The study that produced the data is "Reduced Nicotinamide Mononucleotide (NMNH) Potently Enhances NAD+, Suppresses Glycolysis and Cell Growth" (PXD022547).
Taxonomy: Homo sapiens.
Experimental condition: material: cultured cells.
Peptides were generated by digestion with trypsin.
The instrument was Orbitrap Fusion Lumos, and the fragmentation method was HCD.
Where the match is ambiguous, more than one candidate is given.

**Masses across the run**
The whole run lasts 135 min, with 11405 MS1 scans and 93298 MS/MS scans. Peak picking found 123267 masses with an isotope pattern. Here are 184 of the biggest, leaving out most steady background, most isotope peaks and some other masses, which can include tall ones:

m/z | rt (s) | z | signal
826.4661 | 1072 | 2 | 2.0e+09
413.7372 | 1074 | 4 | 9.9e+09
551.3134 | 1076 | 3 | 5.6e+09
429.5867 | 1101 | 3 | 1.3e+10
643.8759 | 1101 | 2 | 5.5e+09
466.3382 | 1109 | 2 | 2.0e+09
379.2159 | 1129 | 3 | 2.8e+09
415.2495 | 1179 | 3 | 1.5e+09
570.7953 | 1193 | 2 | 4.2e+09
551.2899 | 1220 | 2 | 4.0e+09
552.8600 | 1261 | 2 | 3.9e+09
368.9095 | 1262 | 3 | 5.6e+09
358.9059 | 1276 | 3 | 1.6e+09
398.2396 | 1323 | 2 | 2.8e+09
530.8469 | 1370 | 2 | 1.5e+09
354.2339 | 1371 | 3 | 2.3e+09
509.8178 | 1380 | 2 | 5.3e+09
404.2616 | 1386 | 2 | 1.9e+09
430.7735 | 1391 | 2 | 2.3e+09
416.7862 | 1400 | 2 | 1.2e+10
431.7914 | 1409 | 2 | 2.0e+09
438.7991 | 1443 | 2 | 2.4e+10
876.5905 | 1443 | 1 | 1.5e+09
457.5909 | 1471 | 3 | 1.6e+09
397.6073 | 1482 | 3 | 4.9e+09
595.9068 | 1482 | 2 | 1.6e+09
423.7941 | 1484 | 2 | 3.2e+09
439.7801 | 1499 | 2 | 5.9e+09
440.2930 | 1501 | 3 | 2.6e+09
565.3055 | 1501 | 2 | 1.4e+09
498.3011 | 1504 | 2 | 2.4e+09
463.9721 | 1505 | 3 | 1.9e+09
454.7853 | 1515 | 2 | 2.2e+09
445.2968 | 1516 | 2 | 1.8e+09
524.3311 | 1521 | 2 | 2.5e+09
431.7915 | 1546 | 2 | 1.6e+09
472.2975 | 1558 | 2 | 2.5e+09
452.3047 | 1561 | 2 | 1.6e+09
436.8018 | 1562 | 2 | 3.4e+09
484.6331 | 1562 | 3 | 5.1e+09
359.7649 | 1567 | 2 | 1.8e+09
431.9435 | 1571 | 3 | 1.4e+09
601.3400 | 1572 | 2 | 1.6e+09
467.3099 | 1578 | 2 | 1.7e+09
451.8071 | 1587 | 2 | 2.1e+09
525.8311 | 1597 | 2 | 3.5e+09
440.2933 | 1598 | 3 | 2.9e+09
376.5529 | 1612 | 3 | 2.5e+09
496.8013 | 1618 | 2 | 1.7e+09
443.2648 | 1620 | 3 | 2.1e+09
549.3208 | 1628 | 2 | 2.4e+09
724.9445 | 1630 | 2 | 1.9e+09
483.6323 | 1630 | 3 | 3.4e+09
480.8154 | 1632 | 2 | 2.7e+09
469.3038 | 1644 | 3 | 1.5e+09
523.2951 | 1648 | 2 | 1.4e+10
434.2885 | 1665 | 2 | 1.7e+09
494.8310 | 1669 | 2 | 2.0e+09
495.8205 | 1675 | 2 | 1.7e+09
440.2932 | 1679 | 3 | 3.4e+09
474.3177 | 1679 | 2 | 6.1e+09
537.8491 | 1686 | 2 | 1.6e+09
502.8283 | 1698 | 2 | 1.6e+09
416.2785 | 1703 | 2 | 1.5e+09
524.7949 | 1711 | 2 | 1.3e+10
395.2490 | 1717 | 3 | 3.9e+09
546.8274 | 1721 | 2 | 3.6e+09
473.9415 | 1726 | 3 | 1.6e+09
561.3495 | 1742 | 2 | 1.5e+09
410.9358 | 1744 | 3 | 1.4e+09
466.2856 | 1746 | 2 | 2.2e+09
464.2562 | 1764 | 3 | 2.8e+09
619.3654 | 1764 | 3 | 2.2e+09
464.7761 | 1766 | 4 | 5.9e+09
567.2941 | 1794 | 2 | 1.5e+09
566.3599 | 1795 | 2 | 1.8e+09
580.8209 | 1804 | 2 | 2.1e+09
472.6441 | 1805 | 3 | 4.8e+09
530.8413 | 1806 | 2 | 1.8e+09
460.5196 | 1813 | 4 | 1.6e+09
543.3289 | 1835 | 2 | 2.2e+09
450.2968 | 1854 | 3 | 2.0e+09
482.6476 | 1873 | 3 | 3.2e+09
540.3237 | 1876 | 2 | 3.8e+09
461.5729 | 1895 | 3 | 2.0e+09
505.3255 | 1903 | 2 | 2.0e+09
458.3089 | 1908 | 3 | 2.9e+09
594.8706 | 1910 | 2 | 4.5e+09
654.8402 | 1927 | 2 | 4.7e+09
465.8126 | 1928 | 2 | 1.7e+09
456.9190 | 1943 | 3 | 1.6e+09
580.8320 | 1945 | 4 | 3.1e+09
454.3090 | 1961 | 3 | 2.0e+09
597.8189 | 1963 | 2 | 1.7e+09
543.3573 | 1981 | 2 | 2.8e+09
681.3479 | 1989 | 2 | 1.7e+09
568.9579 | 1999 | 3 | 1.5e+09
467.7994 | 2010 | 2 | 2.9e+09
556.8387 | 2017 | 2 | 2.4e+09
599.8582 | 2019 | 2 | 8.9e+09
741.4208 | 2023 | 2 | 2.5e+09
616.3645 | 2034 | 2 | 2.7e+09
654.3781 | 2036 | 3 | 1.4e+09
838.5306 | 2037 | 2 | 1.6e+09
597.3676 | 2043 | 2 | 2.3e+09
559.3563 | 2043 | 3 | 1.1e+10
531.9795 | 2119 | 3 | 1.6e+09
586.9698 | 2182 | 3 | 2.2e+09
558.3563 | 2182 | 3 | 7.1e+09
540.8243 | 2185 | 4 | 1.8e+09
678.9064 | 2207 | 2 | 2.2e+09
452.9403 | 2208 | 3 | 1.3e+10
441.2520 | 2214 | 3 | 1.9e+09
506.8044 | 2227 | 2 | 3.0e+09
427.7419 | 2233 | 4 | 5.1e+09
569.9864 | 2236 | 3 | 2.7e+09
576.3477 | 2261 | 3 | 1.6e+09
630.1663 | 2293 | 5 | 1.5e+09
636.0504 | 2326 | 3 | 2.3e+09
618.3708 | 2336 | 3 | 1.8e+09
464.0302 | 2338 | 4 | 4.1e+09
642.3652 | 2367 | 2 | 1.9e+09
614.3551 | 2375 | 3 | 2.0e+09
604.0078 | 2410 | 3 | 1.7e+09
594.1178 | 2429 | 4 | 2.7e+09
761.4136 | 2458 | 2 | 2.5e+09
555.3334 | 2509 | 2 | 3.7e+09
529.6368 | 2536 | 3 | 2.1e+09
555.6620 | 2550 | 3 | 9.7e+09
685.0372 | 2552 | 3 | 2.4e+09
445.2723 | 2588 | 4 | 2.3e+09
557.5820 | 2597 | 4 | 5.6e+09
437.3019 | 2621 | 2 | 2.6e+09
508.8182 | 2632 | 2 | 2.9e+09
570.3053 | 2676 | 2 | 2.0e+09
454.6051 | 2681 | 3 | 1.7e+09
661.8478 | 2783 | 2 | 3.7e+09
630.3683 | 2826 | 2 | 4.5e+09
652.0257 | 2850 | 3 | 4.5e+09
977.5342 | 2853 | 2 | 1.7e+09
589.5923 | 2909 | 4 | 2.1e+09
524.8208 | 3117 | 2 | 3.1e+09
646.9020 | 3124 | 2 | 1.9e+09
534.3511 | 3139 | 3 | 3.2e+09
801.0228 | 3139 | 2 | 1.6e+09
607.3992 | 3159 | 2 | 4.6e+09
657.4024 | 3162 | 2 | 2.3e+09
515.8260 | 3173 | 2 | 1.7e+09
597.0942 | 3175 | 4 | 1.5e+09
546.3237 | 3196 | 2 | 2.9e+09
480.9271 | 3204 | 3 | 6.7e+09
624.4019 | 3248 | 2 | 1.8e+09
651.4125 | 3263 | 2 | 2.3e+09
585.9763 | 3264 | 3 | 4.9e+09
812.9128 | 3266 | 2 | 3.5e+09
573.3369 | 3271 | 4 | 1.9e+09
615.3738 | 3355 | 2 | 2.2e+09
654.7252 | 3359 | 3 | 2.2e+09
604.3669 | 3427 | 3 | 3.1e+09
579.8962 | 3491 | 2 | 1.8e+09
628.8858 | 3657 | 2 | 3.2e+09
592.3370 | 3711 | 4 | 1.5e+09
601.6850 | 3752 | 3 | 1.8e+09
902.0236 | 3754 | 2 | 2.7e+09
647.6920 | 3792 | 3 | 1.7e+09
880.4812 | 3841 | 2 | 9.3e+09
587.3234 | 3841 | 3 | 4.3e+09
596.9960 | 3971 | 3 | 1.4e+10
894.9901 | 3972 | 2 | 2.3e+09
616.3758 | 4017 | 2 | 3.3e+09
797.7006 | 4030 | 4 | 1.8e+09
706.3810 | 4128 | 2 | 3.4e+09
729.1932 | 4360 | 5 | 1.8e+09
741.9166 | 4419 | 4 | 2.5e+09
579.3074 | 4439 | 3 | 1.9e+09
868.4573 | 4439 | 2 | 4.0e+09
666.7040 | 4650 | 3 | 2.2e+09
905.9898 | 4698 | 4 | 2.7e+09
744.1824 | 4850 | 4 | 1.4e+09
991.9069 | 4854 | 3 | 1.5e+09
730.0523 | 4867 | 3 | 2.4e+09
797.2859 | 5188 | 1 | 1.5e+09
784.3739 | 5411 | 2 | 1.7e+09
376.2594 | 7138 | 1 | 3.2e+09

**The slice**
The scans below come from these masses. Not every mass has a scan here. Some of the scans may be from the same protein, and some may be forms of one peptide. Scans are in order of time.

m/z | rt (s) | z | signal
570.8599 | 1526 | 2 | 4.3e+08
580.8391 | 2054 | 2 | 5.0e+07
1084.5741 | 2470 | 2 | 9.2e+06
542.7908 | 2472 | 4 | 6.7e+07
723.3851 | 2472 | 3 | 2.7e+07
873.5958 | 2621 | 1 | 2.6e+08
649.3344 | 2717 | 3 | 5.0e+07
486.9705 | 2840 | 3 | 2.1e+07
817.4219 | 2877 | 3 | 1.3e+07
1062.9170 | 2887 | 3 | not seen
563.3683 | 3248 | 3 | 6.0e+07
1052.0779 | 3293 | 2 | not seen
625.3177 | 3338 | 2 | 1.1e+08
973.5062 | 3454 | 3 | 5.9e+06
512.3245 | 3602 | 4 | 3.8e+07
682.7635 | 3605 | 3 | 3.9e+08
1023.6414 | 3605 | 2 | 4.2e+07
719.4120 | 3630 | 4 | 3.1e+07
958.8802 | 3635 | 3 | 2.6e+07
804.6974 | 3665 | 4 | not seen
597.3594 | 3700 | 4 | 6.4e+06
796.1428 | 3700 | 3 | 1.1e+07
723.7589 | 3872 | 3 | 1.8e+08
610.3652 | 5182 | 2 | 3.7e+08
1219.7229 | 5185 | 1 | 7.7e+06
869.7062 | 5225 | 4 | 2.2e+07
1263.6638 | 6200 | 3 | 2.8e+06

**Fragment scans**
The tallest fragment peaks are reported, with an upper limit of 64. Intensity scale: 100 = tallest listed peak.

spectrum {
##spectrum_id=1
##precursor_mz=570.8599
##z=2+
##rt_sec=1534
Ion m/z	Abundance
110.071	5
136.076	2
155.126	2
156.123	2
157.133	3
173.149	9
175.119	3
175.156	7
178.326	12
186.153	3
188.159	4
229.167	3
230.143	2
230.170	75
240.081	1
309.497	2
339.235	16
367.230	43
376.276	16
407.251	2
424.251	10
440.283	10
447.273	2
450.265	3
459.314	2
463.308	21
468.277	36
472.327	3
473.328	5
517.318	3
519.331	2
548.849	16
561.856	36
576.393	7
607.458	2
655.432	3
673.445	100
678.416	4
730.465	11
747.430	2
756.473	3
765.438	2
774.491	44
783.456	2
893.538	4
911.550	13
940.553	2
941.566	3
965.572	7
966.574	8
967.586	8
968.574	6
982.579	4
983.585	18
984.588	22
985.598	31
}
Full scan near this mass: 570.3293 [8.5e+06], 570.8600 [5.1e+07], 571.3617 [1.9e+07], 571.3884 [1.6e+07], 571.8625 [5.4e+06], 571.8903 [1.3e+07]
Labelled peaks: no assignments
First choice: no peptide assigned

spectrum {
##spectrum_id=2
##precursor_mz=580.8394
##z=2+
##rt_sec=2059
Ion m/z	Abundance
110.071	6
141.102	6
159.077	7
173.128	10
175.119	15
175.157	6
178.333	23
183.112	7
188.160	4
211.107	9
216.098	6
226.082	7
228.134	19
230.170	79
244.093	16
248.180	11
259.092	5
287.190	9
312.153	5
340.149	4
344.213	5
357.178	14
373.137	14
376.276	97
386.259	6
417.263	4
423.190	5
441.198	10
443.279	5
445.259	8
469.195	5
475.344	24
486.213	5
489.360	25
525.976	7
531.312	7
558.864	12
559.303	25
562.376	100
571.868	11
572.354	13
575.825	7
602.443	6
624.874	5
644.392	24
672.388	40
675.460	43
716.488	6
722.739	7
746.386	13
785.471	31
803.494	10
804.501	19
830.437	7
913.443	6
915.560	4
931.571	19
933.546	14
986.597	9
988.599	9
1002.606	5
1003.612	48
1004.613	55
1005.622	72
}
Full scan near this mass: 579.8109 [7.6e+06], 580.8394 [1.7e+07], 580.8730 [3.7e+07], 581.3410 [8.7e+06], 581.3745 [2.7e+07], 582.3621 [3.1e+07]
Labelled peaks:
mz,ion
376.28,y1 +K(tmt)
475.34,y2 +V
562.38,y3 +S
675.46,y4 +I
804.50,y5 +E
933.55,y6 +E
228.13,b2 +IN
357.18,b3 +E
211.11,b2-17
340.15,b3-17
469.20,b4-17
373.14,NEE internal
230.17,cleaved tag
First choice: INEEISVK(tmt) - 0.99

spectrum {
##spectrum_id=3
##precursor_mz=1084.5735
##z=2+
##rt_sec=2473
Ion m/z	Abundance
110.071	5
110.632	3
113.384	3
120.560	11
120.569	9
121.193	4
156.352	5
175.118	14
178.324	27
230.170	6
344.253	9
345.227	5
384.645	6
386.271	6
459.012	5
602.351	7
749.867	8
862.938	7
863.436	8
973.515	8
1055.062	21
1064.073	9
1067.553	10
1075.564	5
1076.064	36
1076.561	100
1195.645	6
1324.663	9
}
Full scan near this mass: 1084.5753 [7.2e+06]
Labelled peaks:
mz,ion
175.12,y1 +R
345.23,y3 +GL
1195.65,y10
1324.66,y11 +E
386.27,b1 +(tmt)-R
602.35,b3 +SE
973.52,b6 +LEE
862.94,b12^2
1075.56,precursor-18^2
1076.06,precursor-17^2
110.07,immonium H
230.17,cleaved tag
863.44,b12^2+i
First choice: (tmt)-RSELEEQQMHLNVGLR - 0.90

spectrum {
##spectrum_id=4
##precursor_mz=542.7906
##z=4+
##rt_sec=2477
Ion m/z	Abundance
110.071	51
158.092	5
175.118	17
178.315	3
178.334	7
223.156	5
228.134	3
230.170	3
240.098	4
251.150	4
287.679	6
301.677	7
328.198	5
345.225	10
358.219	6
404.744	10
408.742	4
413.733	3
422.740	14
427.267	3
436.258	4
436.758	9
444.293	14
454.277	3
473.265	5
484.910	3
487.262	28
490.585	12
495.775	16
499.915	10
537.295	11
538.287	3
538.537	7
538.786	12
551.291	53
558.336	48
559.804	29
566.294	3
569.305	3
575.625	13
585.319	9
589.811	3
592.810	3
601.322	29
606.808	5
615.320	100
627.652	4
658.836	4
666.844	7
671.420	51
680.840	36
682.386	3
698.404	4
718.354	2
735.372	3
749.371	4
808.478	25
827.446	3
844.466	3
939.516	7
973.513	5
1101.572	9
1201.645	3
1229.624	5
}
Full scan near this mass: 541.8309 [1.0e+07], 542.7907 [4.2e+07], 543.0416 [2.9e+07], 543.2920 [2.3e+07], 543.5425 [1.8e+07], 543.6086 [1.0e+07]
Same neutral mass as scan 3, in a different charge state and at about the same time. The peaks in common include that scan's b6, y1 and y3.
Labelled peaks:
mz,ion
175.12,y1 +R
345.23,y3 +GL
444.29,y4 +V
558.34,y5 +N
671.42,y6 +L
808.48,y7 +H
404.74,y7^2
939.52,y8 +M
301.68,b3^2 +(tmt)-RSE
358.22,b4^2 +L
844.47,b5 +E
422.74,b5^2
973.51,b6 +E
487.26,b6^2
1101.57,b7 +Q
551.29,b7^2
1229.62,b8 +Q
615.32,b8^2
680.84,b9^2 +M
749.37,b10^2 +H
499.92,b10^3
575.63,b12^3 +LN
627.65,b14^3 +VG
158.09,y1-17
328.20,y3-17
427.27,y4-17
589.81,y10-17^2
718.35,y12-18^2
585.32,b3-17
698.40,b4-17
827.45,b5-17
413.73,b5-18^2
606.81,b8-17^2
1201.65,a8
538.29,precursor-18^4
538.54,precursor-17^4
223.16,HL-28 internal
228.13,LN internal
251.15,HL internal
110.07,immonium H
230.17,cleaved tag
538.79,precursor-17^4+i
First choice: (tmt)-RSELEEQQMHLNVGLR - 0.99

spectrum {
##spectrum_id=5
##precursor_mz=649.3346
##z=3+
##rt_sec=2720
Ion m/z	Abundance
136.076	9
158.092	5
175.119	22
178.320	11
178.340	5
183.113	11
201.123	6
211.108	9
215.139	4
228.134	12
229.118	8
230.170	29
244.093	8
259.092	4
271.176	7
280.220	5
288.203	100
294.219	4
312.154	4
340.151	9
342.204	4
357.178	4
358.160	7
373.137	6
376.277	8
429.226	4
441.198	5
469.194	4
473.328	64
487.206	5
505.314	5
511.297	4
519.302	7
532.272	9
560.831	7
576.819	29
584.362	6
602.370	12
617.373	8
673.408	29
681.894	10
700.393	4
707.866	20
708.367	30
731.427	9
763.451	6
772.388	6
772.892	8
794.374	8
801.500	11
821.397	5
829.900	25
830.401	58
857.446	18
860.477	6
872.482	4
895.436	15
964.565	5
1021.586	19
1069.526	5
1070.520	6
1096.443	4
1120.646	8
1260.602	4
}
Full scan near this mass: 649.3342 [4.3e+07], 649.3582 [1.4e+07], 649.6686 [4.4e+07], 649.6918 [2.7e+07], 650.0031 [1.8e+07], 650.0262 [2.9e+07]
Labelled peaks:
mz,ion
175.12,y1 +R
288.20,y2 +L
532.27,y4 +ED
794.37,y6 +FD
294.22,b1^2 +(tmt)-K(tmt)
519.30,b5^2
576.82,b6^2 +D
707.87,b8^2 +FD
772.39,b9^2 +E
829.90,b10^2 +D
158.09,y1-17
271.18,y2-17
340.15,EDL-18 internal
358.16,EDL internal
136.08,immonium Y
230.17,cleaved tag
708.37,b8^2+i
772.89,b9^2+i
First choice: (tmt)-K(tmt)YTGEDFDEDLR - 0.99

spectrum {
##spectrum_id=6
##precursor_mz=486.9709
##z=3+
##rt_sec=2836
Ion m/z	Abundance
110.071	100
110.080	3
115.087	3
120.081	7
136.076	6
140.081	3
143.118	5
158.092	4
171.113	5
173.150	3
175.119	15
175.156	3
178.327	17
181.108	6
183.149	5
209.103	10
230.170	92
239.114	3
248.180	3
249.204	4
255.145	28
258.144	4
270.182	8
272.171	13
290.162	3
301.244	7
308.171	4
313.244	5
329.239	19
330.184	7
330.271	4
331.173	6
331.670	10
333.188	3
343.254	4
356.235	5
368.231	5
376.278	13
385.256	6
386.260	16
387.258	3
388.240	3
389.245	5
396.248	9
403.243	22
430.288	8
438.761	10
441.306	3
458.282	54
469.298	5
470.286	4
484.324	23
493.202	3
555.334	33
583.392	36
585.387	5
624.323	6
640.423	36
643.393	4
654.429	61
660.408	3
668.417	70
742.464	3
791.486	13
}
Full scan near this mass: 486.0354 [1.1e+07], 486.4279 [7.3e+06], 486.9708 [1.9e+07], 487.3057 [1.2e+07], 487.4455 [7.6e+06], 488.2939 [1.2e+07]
Labelled peaks:
mz,ion
175.12,y1 +R
272.17,y2 +P
385.26,y3 +L
484.32,y4 +V
583.39,y5 +V
654.43,y6 +A
791.49,y7 +H
396.25,y7^2
329.24,b1 +(tmt)-V
458.28,b2 +E
555.33,b3 +P
668.42,b4 +I
403.24,b5^2 +H
438.76,b6^2 +A
158.09,y1-17
255.15,y2-17
368.23,y3-17
301.24,a1
430.29,a2
640.42,a4
143.12,AV-28 internal
171.11,AV internal
181.11,HA-28 internal
209.10,HA internal
270.18,AVV internal
308.17,HAV internal
110.07,immonium H
230.17,cleaved tag
First choice: (tmt)-VEPIHAVVLPR - 0.99

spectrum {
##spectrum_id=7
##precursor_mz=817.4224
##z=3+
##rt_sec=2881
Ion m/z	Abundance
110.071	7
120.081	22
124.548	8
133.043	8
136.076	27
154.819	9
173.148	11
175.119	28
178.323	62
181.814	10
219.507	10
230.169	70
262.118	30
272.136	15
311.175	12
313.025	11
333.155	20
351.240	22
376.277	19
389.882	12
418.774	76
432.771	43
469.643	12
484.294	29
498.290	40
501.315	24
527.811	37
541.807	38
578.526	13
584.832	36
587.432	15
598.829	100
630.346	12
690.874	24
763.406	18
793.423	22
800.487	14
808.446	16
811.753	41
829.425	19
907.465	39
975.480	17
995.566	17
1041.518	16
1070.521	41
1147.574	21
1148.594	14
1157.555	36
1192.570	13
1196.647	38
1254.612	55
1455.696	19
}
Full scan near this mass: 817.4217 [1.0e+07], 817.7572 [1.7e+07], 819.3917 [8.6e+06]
Labelled peaks:
mz,ion
175.12,y1 +R
501.32,y4 +IVN
793.42,y6 +YE
907.47,y7 +N
1070.52,y8 +Y
1157.56,y9 +S
1254.61,y10 +P
1455.70,y12 +SN
587.43,b1 +(tmt)-K(tmt)
351.24,b2^2 +N
432.77,b3^2 +Y
995.57,b4 +M
498.29,b4^2
541.81,b5^2 +S
1196.65,b6 +N
598.83,b6^2
690.87,b8^2 +PS
829.43,b10^2 +YN
975.48,b12^2 +YE
272.14,y2-17
484.29,y4-17
763.41,b9-18^2
811.75,precursor-17^3
136.08,immonium Y
230.17,cleaved tag
First choice: (tmt)-K(tmt)NYMSNPSYNYEIVNR - 0.99

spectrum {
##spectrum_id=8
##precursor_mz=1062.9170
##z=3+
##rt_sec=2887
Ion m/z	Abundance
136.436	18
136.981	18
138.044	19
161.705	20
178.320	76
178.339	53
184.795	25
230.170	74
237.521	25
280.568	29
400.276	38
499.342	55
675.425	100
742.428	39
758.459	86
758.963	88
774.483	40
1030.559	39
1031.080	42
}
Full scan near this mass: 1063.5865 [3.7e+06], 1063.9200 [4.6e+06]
Labelled peaks:
mz,ion
675.43,y4
774.48,y5 +V
758.46,y10^2
400.28,b2 +(tmt)-VA
499.34,b3 +V
742.43,PSAEK(tmt) internal
230.17,cleaved tag
758.96,y10^2+i
First choice: (tmt)-VAVTSSSSSSSSSSSIPSAEK(tmt)VPTTK(tmt) at M+1 - 0.60

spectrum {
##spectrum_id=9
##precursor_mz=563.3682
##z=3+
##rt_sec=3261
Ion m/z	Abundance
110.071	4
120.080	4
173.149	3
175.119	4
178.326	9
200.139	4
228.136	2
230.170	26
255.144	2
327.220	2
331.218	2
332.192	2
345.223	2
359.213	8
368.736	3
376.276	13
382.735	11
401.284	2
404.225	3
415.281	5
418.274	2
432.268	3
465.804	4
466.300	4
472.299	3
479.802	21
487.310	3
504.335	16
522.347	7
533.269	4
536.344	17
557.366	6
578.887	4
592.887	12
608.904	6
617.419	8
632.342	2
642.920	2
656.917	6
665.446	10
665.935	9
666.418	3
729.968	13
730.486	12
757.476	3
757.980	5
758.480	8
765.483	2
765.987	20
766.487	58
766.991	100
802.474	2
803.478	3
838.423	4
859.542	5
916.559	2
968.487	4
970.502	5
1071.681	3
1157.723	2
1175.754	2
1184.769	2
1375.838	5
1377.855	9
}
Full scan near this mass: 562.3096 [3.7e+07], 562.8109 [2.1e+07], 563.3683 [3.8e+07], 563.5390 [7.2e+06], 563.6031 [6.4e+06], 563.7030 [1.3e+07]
Labelled peaks:
mz,ion
376.28,y1 +K(tmt)
504.34,y2 +Q
617.42,y3 +I
859.54,y5 +EL
608.90,y6^2 +K(tmt)
665.45,y7^2 +L
359.21,b1 +(tmt)-E
472.30,b2 +L
415.28,b3^2 +K(tmt)
479.80,b4^2 +E
1071.68,b5 +L
536.34,b5^2
1184.77,b6 +I
592.89,b6^2
656.92,b7^2 +Q
487.31,y2-17
331.22,a1
557.37,precursor-18^3
230.17,cleaved tag
First choice: (tmt)-ELK(tmt)ELIQK(tmt) - 0.90 or (tmt)-ELK(tmt)ELLQK(tmt) - 0.05
Leucine and isoleucine cannot be told apart here.

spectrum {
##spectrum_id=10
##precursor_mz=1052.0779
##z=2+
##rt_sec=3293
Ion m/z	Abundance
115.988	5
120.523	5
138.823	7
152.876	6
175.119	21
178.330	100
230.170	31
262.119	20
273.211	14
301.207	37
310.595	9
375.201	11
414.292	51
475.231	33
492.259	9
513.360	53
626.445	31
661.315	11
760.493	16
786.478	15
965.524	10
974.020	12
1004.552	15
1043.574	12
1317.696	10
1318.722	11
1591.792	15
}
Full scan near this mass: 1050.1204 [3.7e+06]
Labelled peaks:
mz,ion
175.12,y1 +R
760.49,y4 +LK(tmt)D
1004.55,y6 +ED
1317.70,y9 +PTD
301.21,b1 +(tmt)-A
414.29,b2 +I
513.36,b3 +V
626.45,b4 +I
786.48,b5 +C(cam)
273.21,a1
1043.57,precursor-17^2
230.17,cleaved tag
First choice: (tmt)-AIVIC(cam)PTDEDLK(tmt)DR - 0.99

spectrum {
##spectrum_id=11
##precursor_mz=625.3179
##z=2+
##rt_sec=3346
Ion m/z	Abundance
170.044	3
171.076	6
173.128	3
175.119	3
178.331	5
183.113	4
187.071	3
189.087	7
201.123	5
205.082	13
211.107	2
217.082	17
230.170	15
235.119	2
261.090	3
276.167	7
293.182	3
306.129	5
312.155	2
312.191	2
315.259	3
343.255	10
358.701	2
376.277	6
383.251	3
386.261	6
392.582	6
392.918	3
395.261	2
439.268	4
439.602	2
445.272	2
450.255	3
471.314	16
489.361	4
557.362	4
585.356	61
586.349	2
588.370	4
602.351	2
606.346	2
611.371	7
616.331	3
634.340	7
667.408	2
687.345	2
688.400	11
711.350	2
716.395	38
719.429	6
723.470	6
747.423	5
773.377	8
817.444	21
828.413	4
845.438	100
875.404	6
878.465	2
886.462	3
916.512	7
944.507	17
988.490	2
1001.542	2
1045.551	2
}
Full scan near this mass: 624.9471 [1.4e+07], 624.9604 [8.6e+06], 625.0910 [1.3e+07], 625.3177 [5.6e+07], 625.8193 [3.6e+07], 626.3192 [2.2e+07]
Labelled peaks:
mz,ion
205.08,y2 +DA
306.13,y3 +T
343.26,b1 +(tmt)-L
471.31,b2 +Q
585.36,b3 +N
716.40,b4 +M
845.44,b5 +E
944.51,b6 +V
1045.55,b7 +T
187.07,y2-18
828.41,b5-17
315.26,a1
557.36,a3
688.40,a4
817.44,a5
916.51,a6
173.13,VT-28 internal
183.11,VT-18 internal
189.09,TD-28 internal
201.12,VT internal
217.08,TD internal
261.09,ME internal
230.17,cleaved tag
First choice: (tmt)-LQNMEVTDA - 0.99

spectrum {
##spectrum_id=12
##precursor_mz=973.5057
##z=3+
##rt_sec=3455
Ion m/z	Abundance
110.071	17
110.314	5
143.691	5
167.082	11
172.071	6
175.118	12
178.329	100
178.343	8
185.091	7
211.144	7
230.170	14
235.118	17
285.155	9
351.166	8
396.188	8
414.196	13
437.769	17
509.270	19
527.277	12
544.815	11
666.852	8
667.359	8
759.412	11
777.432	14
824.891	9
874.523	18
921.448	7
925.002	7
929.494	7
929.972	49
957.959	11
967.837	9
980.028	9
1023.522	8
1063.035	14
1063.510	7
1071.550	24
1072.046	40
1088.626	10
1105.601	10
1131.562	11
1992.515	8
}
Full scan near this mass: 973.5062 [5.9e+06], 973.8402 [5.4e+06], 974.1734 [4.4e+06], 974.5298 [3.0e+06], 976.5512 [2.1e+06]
Labelled peaks:
mz,ion
175.12,y1 +R
874.52,y5
437.77,y5^2
1088.63,y7 +VD
544.82,y7^2
666.85,y9^2 +ED
824.89,y12^2 +SND
929.97,y14^2 +PI
1071.55,y17^2 +PSV
414.20,b4
527.28,b5 +L
777.43,b7 +LH
921.45,y14-17^2
1063.04,y17-17^2
1131.56,y18-17^2
396.19,b4-18
509.27,b5-18
759.41,b7-18
967.84,precursor-17^3
167.08,PS-18 internal
172.07,GN internal
185.09,PS internal
211.14,PI internal
235.12,HP internal
285.16,IGN internal
110.07,immonium H
230.17,cleaved tag
667.36,y9^2+i
1072.05,y17^2+i
First choice: EIGNLLHPSVPISNDEDVDNK(tmt)VER - 0.90

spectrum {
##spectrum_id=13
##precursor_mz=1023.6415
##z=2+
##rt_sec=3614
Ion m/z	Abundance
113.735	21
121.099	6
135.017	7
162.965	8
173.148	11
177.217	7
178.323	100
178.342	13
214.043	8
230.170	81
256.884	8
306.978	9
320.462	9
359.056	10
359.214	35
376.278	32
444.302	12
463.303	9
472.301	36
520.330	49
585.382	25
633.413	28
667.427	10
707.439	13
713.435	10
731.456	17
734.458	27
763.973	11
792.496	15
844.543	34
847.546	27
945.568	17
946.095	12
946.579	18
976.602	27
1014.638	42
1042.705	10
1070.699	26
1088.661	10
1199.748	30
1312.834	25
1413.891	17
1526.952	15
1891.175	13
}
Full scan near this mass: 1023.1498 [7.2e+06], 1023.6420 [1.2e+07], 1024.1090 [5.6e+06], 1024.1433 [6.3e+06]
Labelled peaks:
mz,ion
376.28,y1 +K(tmt)
463.30,y2 +S
520.33,y3 +G
633.41,y4 +I
734.46,y5 +T
847.55,y6 +L
976.60,y7 +E
667.43,y8^2 +K(tmt)
731.46,y9^2 +Q
844.54,y11^2 +LI
359.21,b1 +(tmt)-E
472.30,b2 +L
585.38,b3 +I
713.44,b4 +Q
1070.70,b5 +K(tmt)
1199.75,b6 +E
1312.83,b7 +L
1413.89,b8 +T
707.44,b8^2
1526.95,b9 +I
763.97,b9^2
792.50,b10^2 +G
444.30,a2
1042.71,a5
1014.64,precursor-18^2
230.17,cleaved tag
First choice: (tmt)-ELIQK(tmt)ELTIGSK(tmt) - 0.99

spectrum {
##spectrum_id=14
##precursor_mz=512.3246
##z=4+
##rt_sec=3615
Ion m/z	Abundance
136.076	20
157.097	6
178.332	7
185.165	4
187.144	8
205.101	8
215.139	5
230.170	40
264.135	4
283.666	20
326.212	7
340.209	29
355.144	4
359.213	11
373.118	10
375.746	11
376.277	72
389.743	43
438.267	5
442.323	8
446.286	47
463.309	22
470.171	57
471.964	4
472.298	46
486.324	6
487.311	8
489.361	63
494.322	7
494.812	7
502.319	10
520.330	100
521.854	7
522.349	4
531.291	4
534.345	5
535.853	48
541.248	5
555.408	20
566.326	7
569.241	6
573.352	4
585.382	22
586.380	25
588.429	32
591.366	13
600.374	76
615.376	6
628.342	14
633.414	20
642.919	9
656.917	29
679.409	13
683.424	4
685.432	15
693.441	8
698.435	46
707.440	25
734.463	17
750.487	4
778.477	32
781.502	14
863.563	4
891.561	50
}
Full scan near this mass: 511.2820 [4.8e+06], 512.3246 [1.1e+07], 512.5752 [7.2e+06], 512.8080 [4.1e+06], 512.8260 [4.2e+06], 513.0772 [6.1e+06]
Same neutral mass as scan 13, at another charge and at about the same time. Recurring here: that scan's b2, b3, b8^2, y1, y2, y3, y4 and y5.
Labelled peaks:
mz,ion
376.28,y1 +K(tmt)
463.31,y2 +S
520.33,y3 +G
633.41,y4 +I
734.46,y5 +T
359.21,b1 +(tmt)-E
472.30,b2 +L
585.38,b3 +I
535.85,b5^2 +QK(tmt)
600.37,b6^2 +E
656.92,b7^2 +L
707.44,b8^2 +T
446.29,y2-17
502.32,y3-18
591.37,b6-18^2
698.44,b8-18^2
187.14,LT-28 internal
215.14,LT internal
486.32,QK(tmt) internal
487.31,K(tmt)E internal
230.17,cleaved tag
First choice: (tmt)-ELIQK(tmt)ELTIGSK(tmt) - 0.99

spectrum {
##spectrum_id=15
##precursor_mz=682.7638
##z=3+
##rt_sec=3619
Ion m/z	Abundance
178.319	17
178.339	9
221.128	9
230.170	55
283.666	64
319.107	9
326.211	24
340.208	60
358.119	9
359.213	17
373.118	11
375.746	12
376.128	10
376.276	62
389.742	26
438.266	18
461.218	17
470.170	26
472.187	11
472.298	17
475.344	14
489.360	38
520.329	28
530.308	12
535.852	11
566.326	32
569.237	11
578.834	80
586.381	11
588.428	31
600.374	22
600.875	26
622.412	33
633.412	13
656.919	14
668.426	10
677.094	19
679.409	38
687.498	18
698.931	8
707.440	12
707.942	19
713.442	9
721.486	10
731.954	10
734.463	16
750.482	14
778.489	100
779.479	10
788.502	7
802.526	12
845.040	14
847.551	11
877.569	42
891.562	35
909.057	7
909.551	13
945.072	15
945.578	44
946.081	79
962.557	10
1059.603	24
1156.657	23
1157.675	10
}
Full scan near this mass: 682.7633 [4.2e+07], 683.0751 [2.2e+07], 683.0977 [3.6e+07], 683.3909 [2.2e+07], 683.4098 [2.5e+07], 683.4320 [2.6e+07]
Same neutral mass as scan 14, at another charge and at about the same time. Shared peaks include scan 14's b5^2, b6^2, b7^2, b8^2, y1, y3, y4 and y5.
Labelled peaks:
mz,ion
376.28,y1 +K(tmt)
520.33,y3 +GS
633.41,y4 +I
734.46,y5 +T
847.55,y6 +L
359.21,b1 +(tmt)-E
472.30,b2 +L
713.44,b4 +IQ
535.85,b5^2 +K(tmt)
600.37,b6^2 +E
656.92,b7^2 +L
707.44,b8^2 +T
779.48,y10-17^2
698.93,b8-17^2
677.09,precursor-17^3
230.17,cleaved tag
600.88,b6^2+i
707.94,b8^2+i
First choice: (tmt)-ELIQK(tmt)ELTIGSK(tmt) - 0.99
Probable second peptide in the scan: (tmt)-AHQLVLPPC(cam)DVVIK(tmt)/3 at m/z 683.08, with b2 438.27, y2 489.36, b3 566.33, y3 588.43, b4 679.41, y4 687.50, y5 802.53, b6 891.56, y6 962.56, y7 1059.60, y8 1156.66

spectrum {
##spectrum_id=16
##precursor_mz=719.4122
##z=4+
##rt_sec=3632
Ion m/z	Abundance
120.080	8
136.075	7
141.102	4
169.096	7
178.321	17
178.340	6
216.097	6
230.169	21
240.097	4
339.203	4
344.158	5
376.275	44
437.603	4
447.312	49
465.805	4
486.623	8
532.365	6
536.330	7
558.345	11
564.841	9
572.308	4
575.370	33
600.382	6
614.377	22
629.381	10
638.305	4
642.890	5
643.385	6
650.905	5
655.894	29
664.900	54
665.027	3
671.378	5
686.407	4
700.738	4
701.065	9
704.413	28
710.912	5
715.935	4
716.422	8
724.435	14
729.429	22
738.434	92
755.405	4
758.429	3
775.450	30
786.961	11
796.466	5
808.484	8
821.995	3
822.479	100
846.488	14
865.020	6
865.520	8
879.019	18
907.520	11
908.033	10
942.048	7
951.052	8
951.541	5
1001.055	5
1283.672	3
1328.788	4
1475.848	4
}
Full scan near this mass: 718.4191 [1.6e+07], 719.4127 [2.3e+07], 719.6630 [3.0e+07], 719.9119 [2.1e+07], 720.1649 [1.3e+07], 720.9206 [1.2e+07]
Labelled peaks:
mz,ion
376.28,y1 +K(tmt)
447.31,y2 +A
575.37,y3 +Q
704.41,y4 +E
775.45,y5 +A
846.49,y6 +A
536.33,b5^2
564.84,b6^2 +G
614.38,b7^2 +V
1328.79,b8 +T
664.90,b8^2
1475.85,b9 +F
738.43,b9^2
786.96,b10^2 +P
822.48,b11^2 +A
879.02,b12^2 +I
951.05,b14^2 +GS
558.35,y3-17
686.41,y4-18
758.43,y5-17
655.89,b8-18^2
729.43,b9-18^2
942.05,b14-18^2
141.10,PA-28 internal
169.10,PA internal
216.10,SQ internal
339.20,PAIG internal
344.16,GSQA internal
120.08,immonium F
230.17,cleaved tag
First choice: (tmt)-NLK(tmt)EQGVTFPAIGSQAAEQAK(tmt) - 0.99

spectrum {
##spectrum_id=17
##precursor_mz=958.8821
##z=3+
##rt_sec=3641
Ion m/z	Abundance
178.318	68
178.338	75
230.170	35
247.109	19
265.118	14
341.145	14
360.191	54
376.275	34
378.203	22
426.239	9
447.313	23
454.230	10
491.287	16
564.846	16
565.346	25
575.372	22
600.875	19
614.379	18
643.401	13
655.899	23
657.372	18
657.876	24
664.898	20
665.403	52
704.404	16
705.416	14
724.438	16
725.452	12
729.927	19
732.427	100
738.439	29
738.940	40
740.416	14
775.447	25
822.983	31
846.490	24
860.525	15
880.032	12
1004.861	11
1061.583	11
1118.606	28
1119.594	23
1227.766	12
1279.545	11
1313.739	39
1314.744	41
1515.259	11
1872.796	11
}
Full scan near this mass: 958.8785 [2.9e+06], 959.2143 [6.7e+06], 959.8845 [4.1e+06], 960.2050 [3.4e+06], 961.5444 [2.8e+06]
The same neutral mass as scan 16, at another charge and at about the same time. The peaks in common include scan 16's b8^2, b9^2, y1, y2, y3, y4, y5 and y6.
Labelled peaks:
mz,ion
376.28,y1 +K(tmt)
447.31,y2 +A
575.37,y3 +Q
704.40,y4 +E
775.45,y5 +A
846.49,y6 +A
1061.58,y8 +SQ
1118.61,y9 +G
564.85,b6^2
1227.77,b7 +V
614.38,b7^2
664.90,b8^2 +T
738.44,b9^2 +F
655.90,b8-18^2
729.93,b9-17^2
426.24,PAIGS internal
230.17,cleaved tag
738.94,b9^2+i
First choice: (tmt)-NLK(tmt)EQGVTFPAIGSQAAEQAK(tmt) - 0.99

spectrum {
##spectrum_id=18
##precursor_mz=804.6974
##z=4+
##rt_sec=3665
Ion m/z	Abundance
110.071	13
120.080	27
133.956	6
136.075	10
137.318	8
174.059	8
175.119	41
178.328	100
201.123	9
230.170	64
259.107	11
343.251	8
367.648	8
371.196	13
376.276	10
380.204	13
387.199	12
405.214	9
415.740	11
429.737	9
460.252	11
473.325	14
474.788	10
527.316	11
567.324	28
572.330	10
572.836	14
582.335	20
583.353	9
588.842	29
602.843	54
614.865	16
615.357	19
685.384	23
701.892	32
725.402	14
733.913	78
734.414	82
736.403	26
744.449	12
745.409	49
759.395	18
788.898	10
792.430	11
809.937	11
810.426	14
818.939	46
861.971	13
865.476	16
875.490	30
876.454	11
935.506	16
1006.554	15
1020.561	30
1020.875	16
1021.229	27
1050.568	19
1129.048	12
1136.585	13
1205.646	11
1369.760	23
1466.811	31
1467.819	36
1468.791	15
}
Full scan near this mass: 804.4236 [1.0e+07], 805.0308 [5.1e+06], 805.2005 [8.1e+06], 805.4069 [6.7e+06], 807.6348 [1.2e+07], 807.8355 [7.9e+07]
Labelled peaks:
mz,ion
175.12,y1 +R
387.20,y3 +PD
744.45,y4 +K(tmt)
572.33,y8^2
1369.76,y10 +PE
685.38,y10^2
1466.81,y11 +P
733.91,y11^2
1006.55,y16^2
460.25,b2 +(tmt)-TE
474.79,b4^2 +MK(tmt)
567.32,b6^2 +QG
602.84,b7^2 +A
701.89,b9^2 +PT
745.41,b10^2 +S
818.94,b11^2 +F
875.49,b12^2 +L
725.40,y11-17^2
736.40,b10-18^2
809.94,b11-18^2
810.43,b11-17^2
120.08,immonium F
230.17,cleaved tag
734.41,y11^2+i
1467.82,y11+i
First choice: (tmt)-TEMK(tmt)QGAPTSFLPPEASQLK(tmt)PDR - 0.99

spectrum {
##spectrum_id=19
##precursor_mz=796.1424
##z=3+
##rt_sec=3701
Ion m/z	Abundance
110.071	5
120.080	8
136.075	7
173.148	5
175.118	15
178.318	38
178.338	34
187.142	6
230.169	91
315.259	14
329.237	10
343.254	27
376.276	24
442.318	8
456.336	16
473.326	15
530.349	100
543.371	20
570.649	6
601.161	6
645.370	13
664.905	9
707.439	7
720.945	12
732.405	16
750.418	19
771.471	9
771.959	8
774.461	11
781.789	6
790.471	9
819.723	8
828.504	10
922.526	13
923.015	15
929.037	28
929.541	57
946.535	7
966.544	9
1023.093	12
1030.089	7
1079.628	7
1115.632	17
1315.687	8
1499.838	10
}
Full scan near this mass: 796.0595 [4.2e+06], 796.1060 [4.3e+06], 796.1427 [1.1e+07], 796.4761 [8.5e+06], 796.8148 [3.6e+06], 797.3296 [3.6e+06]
Labelled peaks:
mz,ion
376.28,y1 +K(tmt)
473.33,y2 +P
530.35,y3 +G
645.37,y4 +N(deam)
732.41,y5 +S
946.54,y7 +TI
922.53,y13^2
343.25,b1 +(tmt)-L
456.34,b2 +L
543.37,b3 +S
720.95,b9^2
771.47,b10^2 +T
929.04,b13^2 +ISN(deam)
315.26,a1
790.47,precursor-17^3
230.17,cleaved tag
929.54,b13^2+i
First choice: (tmt)-LLSPSNEK(tmt)LTISN(deam)GPK(tmt) - 0.99

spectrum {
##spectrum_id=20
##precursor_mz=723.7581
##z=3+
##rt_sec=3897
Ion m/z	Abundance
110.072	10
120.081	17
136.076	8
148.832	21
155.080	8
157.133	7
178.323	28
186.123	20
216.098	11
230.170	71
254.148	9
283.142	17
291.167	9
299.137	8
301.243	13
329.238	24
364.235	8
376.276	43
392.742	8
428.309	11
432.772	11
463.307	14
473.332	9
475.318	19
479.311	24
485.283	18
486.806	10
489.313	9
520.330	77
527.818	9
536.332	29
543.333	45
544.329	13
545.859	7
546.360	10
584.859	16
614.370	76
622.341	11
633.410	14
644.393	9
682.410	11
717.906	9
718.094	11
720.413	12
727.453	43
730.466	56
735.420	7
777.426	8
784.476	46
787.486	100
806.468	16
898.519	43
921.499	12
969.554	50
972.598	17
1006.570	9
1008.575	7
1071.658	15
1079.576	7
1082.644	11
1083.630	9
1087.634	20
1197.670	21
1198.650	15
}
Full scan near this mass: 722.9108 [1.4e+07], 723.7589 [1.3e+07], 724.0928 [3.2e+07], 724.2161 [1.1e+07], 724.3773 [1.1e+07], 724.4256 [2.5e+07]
Labelled peaks:
mz,ion
376.28,y1 +K(tmt)
622.34,y3 +MD
735.42,y4 +I
806.47,y5 +A
921.50,y6 +N(deam)
1079.58,y8 +GT
432.77,b3^2 +(tmt)-K(tmt)YN
489.31,b4^2 +I
545.86,b5^2 +L
682.41,b8^2 +GTN(deam)
718.09,precursor-17^3
136.08,immonium Y
230.17,cleaved tag
546.36,b5^2+i
First choice: (tmt)-K(tmt)YNILGTN(deam)AIMDK(tmt) - 0.75

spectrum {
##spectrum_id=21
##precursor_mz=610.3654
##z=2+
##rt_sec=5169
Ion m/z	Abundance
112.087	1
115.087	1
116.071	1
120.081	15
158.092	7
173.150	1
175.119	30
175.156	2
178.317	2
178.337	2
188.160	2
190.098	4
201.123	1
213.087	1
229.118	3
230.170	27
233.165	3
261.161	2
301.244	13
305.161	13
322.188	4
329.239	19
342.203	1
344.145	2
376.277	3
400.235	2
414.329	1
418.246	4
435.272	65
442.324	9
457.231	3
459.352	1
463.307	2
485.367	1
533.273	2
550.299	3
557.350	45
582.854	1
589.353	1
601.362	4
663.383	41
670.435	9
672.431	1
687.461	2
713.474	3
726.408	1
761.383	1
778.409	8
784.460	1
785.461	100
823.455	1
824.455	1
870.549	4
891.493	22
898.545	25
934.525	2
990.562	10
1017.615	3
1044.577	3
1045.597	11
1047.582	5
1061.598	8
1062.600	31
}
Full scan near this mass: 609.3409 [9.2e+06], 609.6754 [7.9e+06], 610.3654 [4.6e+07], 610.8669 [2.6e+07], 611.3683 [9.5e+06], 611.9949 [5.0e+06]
Labelled peaks:
mz,ion
175.12,y1 +R
322.19,y2 +F
435.27,y3 +L
550.30,y4 +D
663.38,y5 +L
778.41,y6 +D
891.49,y7 +L
329.24,b1 +(tmt)-V
442.32,b2 +L
557.35,b3 +D
670.44,b4 +L
785.46,b5 +D
898.55,b6 +L
158.09,y1-17
305.16,y2-17
418.25,y3-17
533.27,y4-17
761.38,y6-17
301.24,a1
414.33,a2
870.55,a6
601.36,precursor-18^2
201.12,LD-28 internal
229.12,LD internal
233.17,LF-28 internal
261.16,LF internal
342.20,LDL internal
344.15,DLD internal
457.23,LDLD internal
112.09,immonium R-17
120.08,immonium F
230.17,cleaved tag
First choice: (tmt)-VLDLDLFR - 0.99

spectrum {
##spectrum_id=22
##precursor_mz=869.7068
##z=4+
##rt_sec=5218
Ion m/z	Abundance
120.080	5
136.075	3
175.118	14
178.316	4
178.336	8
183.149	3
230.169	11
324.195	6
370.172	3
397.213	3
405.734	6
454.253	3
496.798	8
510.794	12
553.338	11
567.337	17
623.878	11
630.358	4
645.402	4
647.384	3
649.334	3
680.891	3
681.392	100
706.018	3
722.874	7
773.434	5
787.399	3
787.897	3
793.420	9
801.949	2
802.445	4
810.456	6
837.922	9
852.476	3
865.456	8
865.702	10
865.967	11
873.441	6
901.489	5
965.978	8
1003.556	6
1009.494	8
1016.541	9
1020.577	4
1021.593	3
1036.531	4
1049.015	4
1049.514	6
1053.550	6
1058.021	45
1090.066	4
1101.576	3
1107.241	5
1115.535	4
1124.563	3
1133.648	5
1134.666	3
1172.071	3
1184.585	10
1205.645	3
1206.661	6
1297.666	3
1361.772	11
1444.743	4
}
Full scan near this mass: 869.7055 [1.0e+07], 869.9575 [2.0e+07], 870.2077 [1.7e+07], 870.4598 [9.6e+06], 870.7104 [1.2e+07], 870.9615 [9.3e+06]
Labelled peaks:
mz,ion
175.12,y1 +R
1053.55,y6
1184.59,y7 +M
1297.67,y8 +I
649.33,y8^2
1444.74,y9 +F
722.87,y9^2
787.40,y10^2 +E
837.92,y11^2 +T
873.44,y12^2 +A
965.98,y14^2 +GQ
1009.49,y15^2 +S
1058.02,y16^2 +P
1115.54,y17^2 +D
1172.07,y18^2 +I
647.38,b3 +(tmt)-FNR
324.20,b3^2
810.46,b4 +Y
454.25,b5^2 +P
1020.58,b6 +L
510.79,b6^2
1133.65,b7 +I
567.34,b7^2
623.88,b8^2 +I
1361.77,b9 +D
681.39,b9^2
773.43,b11^2 +PS
801.95,b12^2 +G
865.97,b13^2 +Q
901.49,b14^2 +A
1016.54,b16^2 +TE
1090.07,b17^2 +F
1036.53,y6-17
1049.02,y16-18^2
1049.51,y16-17^2
630.36,b3-17
793.42,b4-17
397.21,b4-17^2
1003.56,b6-17
865.46,precursor-17^4
370.17,PSGQ internal
120.08,immonium F
136.08,immonium Y
230.17,cleaved tag
787.90,y10^2+i
802.45,b12^2+i
865.70,precursor-17^4+i
First choice: (tmt)-FNRYPLIIDPSGQATEFIMNEYK(tmt)DR - 0.99

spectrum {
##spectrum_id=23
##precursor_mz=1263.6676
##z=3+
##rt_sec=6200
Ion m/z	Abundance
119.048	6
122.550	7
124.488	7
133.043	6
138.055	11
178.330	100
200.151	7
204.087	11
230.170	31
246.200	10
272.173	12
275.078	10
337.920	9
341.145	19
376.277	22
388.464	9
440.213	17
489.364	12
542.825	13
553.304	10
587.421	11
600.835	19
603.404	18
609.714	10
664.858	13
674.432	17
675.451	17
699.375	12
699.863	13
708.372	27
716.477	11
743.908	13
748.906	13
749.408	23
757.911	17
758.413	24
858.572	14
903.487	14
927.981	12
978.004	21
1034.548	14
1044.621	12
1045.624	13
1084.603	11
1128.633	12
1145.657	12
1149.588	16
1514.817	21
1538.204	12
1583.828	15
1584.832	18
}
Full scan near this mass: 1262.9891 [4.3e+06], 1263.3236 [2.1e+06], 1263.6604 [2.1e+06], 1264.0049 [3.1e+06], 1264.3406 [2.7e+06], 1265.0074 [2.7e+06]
Labelled peaks:
mz,ion
376.28,y1 +K(tmt)
489.36,y2 +L
603.40,y3 +N
674.43,y4 +A
858.57,y6 +AL
1044.62,y8 +AD
1145.66,y9 +T
587.42,b1 +(tmt)-K(tmt)
716.48,b2 +E
542.83,b6^2
664.86,b8^2 +DE
708.37,b9^2 +S
1514.82,b10 +V
757.91,b10^2
927.98,b13^2 +PEN
1128.63,y9-17
699.38,b9-18^2
699.86,b9-17^2
748.91,b10-18^2
749.41,b10-17^2
1584.83,b26-18^2
341.15,PEN internal
440.21,VPEN internal
230.17,cleaved tag
758.41,b10^2+i
1045.62,y8+i
First choice: (tmt)-K(tmt)EPVGDDESVPENVLSFDDLTADALANLK(tmt) - 0.99

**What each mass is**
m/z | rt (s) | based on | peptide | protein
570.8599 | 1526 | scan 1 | no label | -
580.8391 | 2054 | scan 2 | INEEISVK(tmt) | HNRNPUL1
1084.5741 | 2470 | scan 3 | (tmt)-RSELEEQQMHLNVGLR | DYNC1H1
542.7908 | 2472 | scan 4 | (tmt)-RSELEEQQMHLNVGLR | DYNC1H1
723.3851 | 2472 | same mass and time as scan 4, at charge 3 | (tmt)-RSELEEQQMHLNVGLR | DYNC1H1
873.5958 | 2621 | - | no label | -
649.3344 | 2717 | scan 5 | (tmt)-K(tmt)YTGEDFDEDLR | DYNC1H1
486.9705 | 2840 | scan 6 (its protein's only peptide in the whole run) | (tmt)-VEPIHAVVLPR | ZGPAT (rests on one peptide)
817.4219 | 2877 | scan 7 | (tmt)-K(tmt)NYMSNPSYNYEIVNR | DYNC1H1
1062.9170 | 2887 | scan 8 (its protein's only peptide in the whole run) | (tmt)-VAVTSSSSSSSSSSSIPSAEK(tmt)VPTTK(tmt) at M+1 (uncertain) | MPRIP, if the peptide is right (rests on one peptide)
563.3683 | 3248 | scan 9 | (tmt)-ELK(tmt)ELIQK(tmt) | S100A6 (or a close relative)
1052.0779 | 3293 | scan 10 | (tmt)-AIVIC(cam)PTDEDLK(tmt)DR | HNRNPUL1
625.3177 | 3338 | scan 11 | (tmt)-LQNMEVTDA | SARS1
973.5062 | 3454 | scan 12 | EIGNLLHPSVPISNDEDVDNK(tmt)VER | SARS1
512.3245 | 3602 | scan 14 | (tmt)-ELIQK(tmt)ELTIGSK(tmt) | S100A6
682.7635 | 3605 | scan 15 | (tmt)-ELIQK(tmt)ELTIGSK(tmt) | S100A6
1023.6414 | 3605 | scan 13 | (tmt)-ELIQK(tmt)ELTIGSK(tmt) | S100A6
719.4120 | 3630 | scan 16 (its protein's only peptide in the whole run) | (tmt)-NLK(tmt)EQGVTFPAIGSQAAEQAK(tmt) | STAM (rests on one peptide)
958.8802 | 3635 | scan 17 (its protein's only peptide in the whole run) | (tmt)-NLK(tmt)EQGVTFPAIGSQAAEQAK(tmt) | STAM (rests on one peptide)
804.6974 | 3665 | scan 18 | (tmt)-TEMK(tmt)QGAPTSFLPPEASQLK(tmt)PDR | HNRNPUL1
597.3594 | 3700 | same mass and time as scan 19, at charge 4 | (tmt)-LLSPSNEK(tmt)LTISN(deam)GPK(tmt) | USP10
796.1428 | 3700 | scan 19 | (tmt)-LLSPSNEK(tmt)LTISN(deam)GPK(tmt) | USP10
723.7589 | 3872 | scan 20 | (tmt)-K(tmt)YNILGTN(deam)AIMDK(tmt) (uncertain) | HNRNPUL1, if the peptide is right
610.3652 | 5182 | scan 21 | (tmt)-VLDLDLFR | SARS1
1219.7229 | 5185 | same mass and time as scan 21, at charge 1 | (tmt)-VLDLDLFR | SARS1
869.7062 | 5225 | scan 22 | (tmt)-FNRYPLIIDPSGQATEFIMNEYK(tmt)DR | DYNC1H1
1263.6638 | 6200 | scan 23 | (tmt)-K(tmt)EPVGDDESVPENVLSFDDLTADALANLK(tmt) | SARS1

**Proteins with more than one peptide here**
- Scans 2, 10 and 18: 3 peptides of Heterogeneous nuclear ribonucleoprotein U-like protein 1 (HNRNPUL1, Q9BUJ2). These scans cover residues 143-165, 263-270 and 528-541 of its 856 residues. Scan 20 may belong here too.
- Scans 3, 4, 5, 7 and 22: 4 peptides of Cytoplasmic dynein 1 heavy chain 1 (DYNC1H1, Q14204). These scans cover residues 2966-2977, 3191-3206, 3369-3384 and 3583-3607 of its 4646 residues.
- Scans 9, 13, 14 and 15: 2 peptides of Protein S100-A6 (S100A6, P06703). These scans cover residues 33-47 of its 90 residues. 1 of the peptides could also come from a close relative.
- Scans 11, 12, 21 and 23: 4 peptides of Serine--tRNA ligase, cytoplasmic (SARS1, P49591). These scans cover residues 2-9, 71-99, 134-157 and 506-514 of its 514 residues.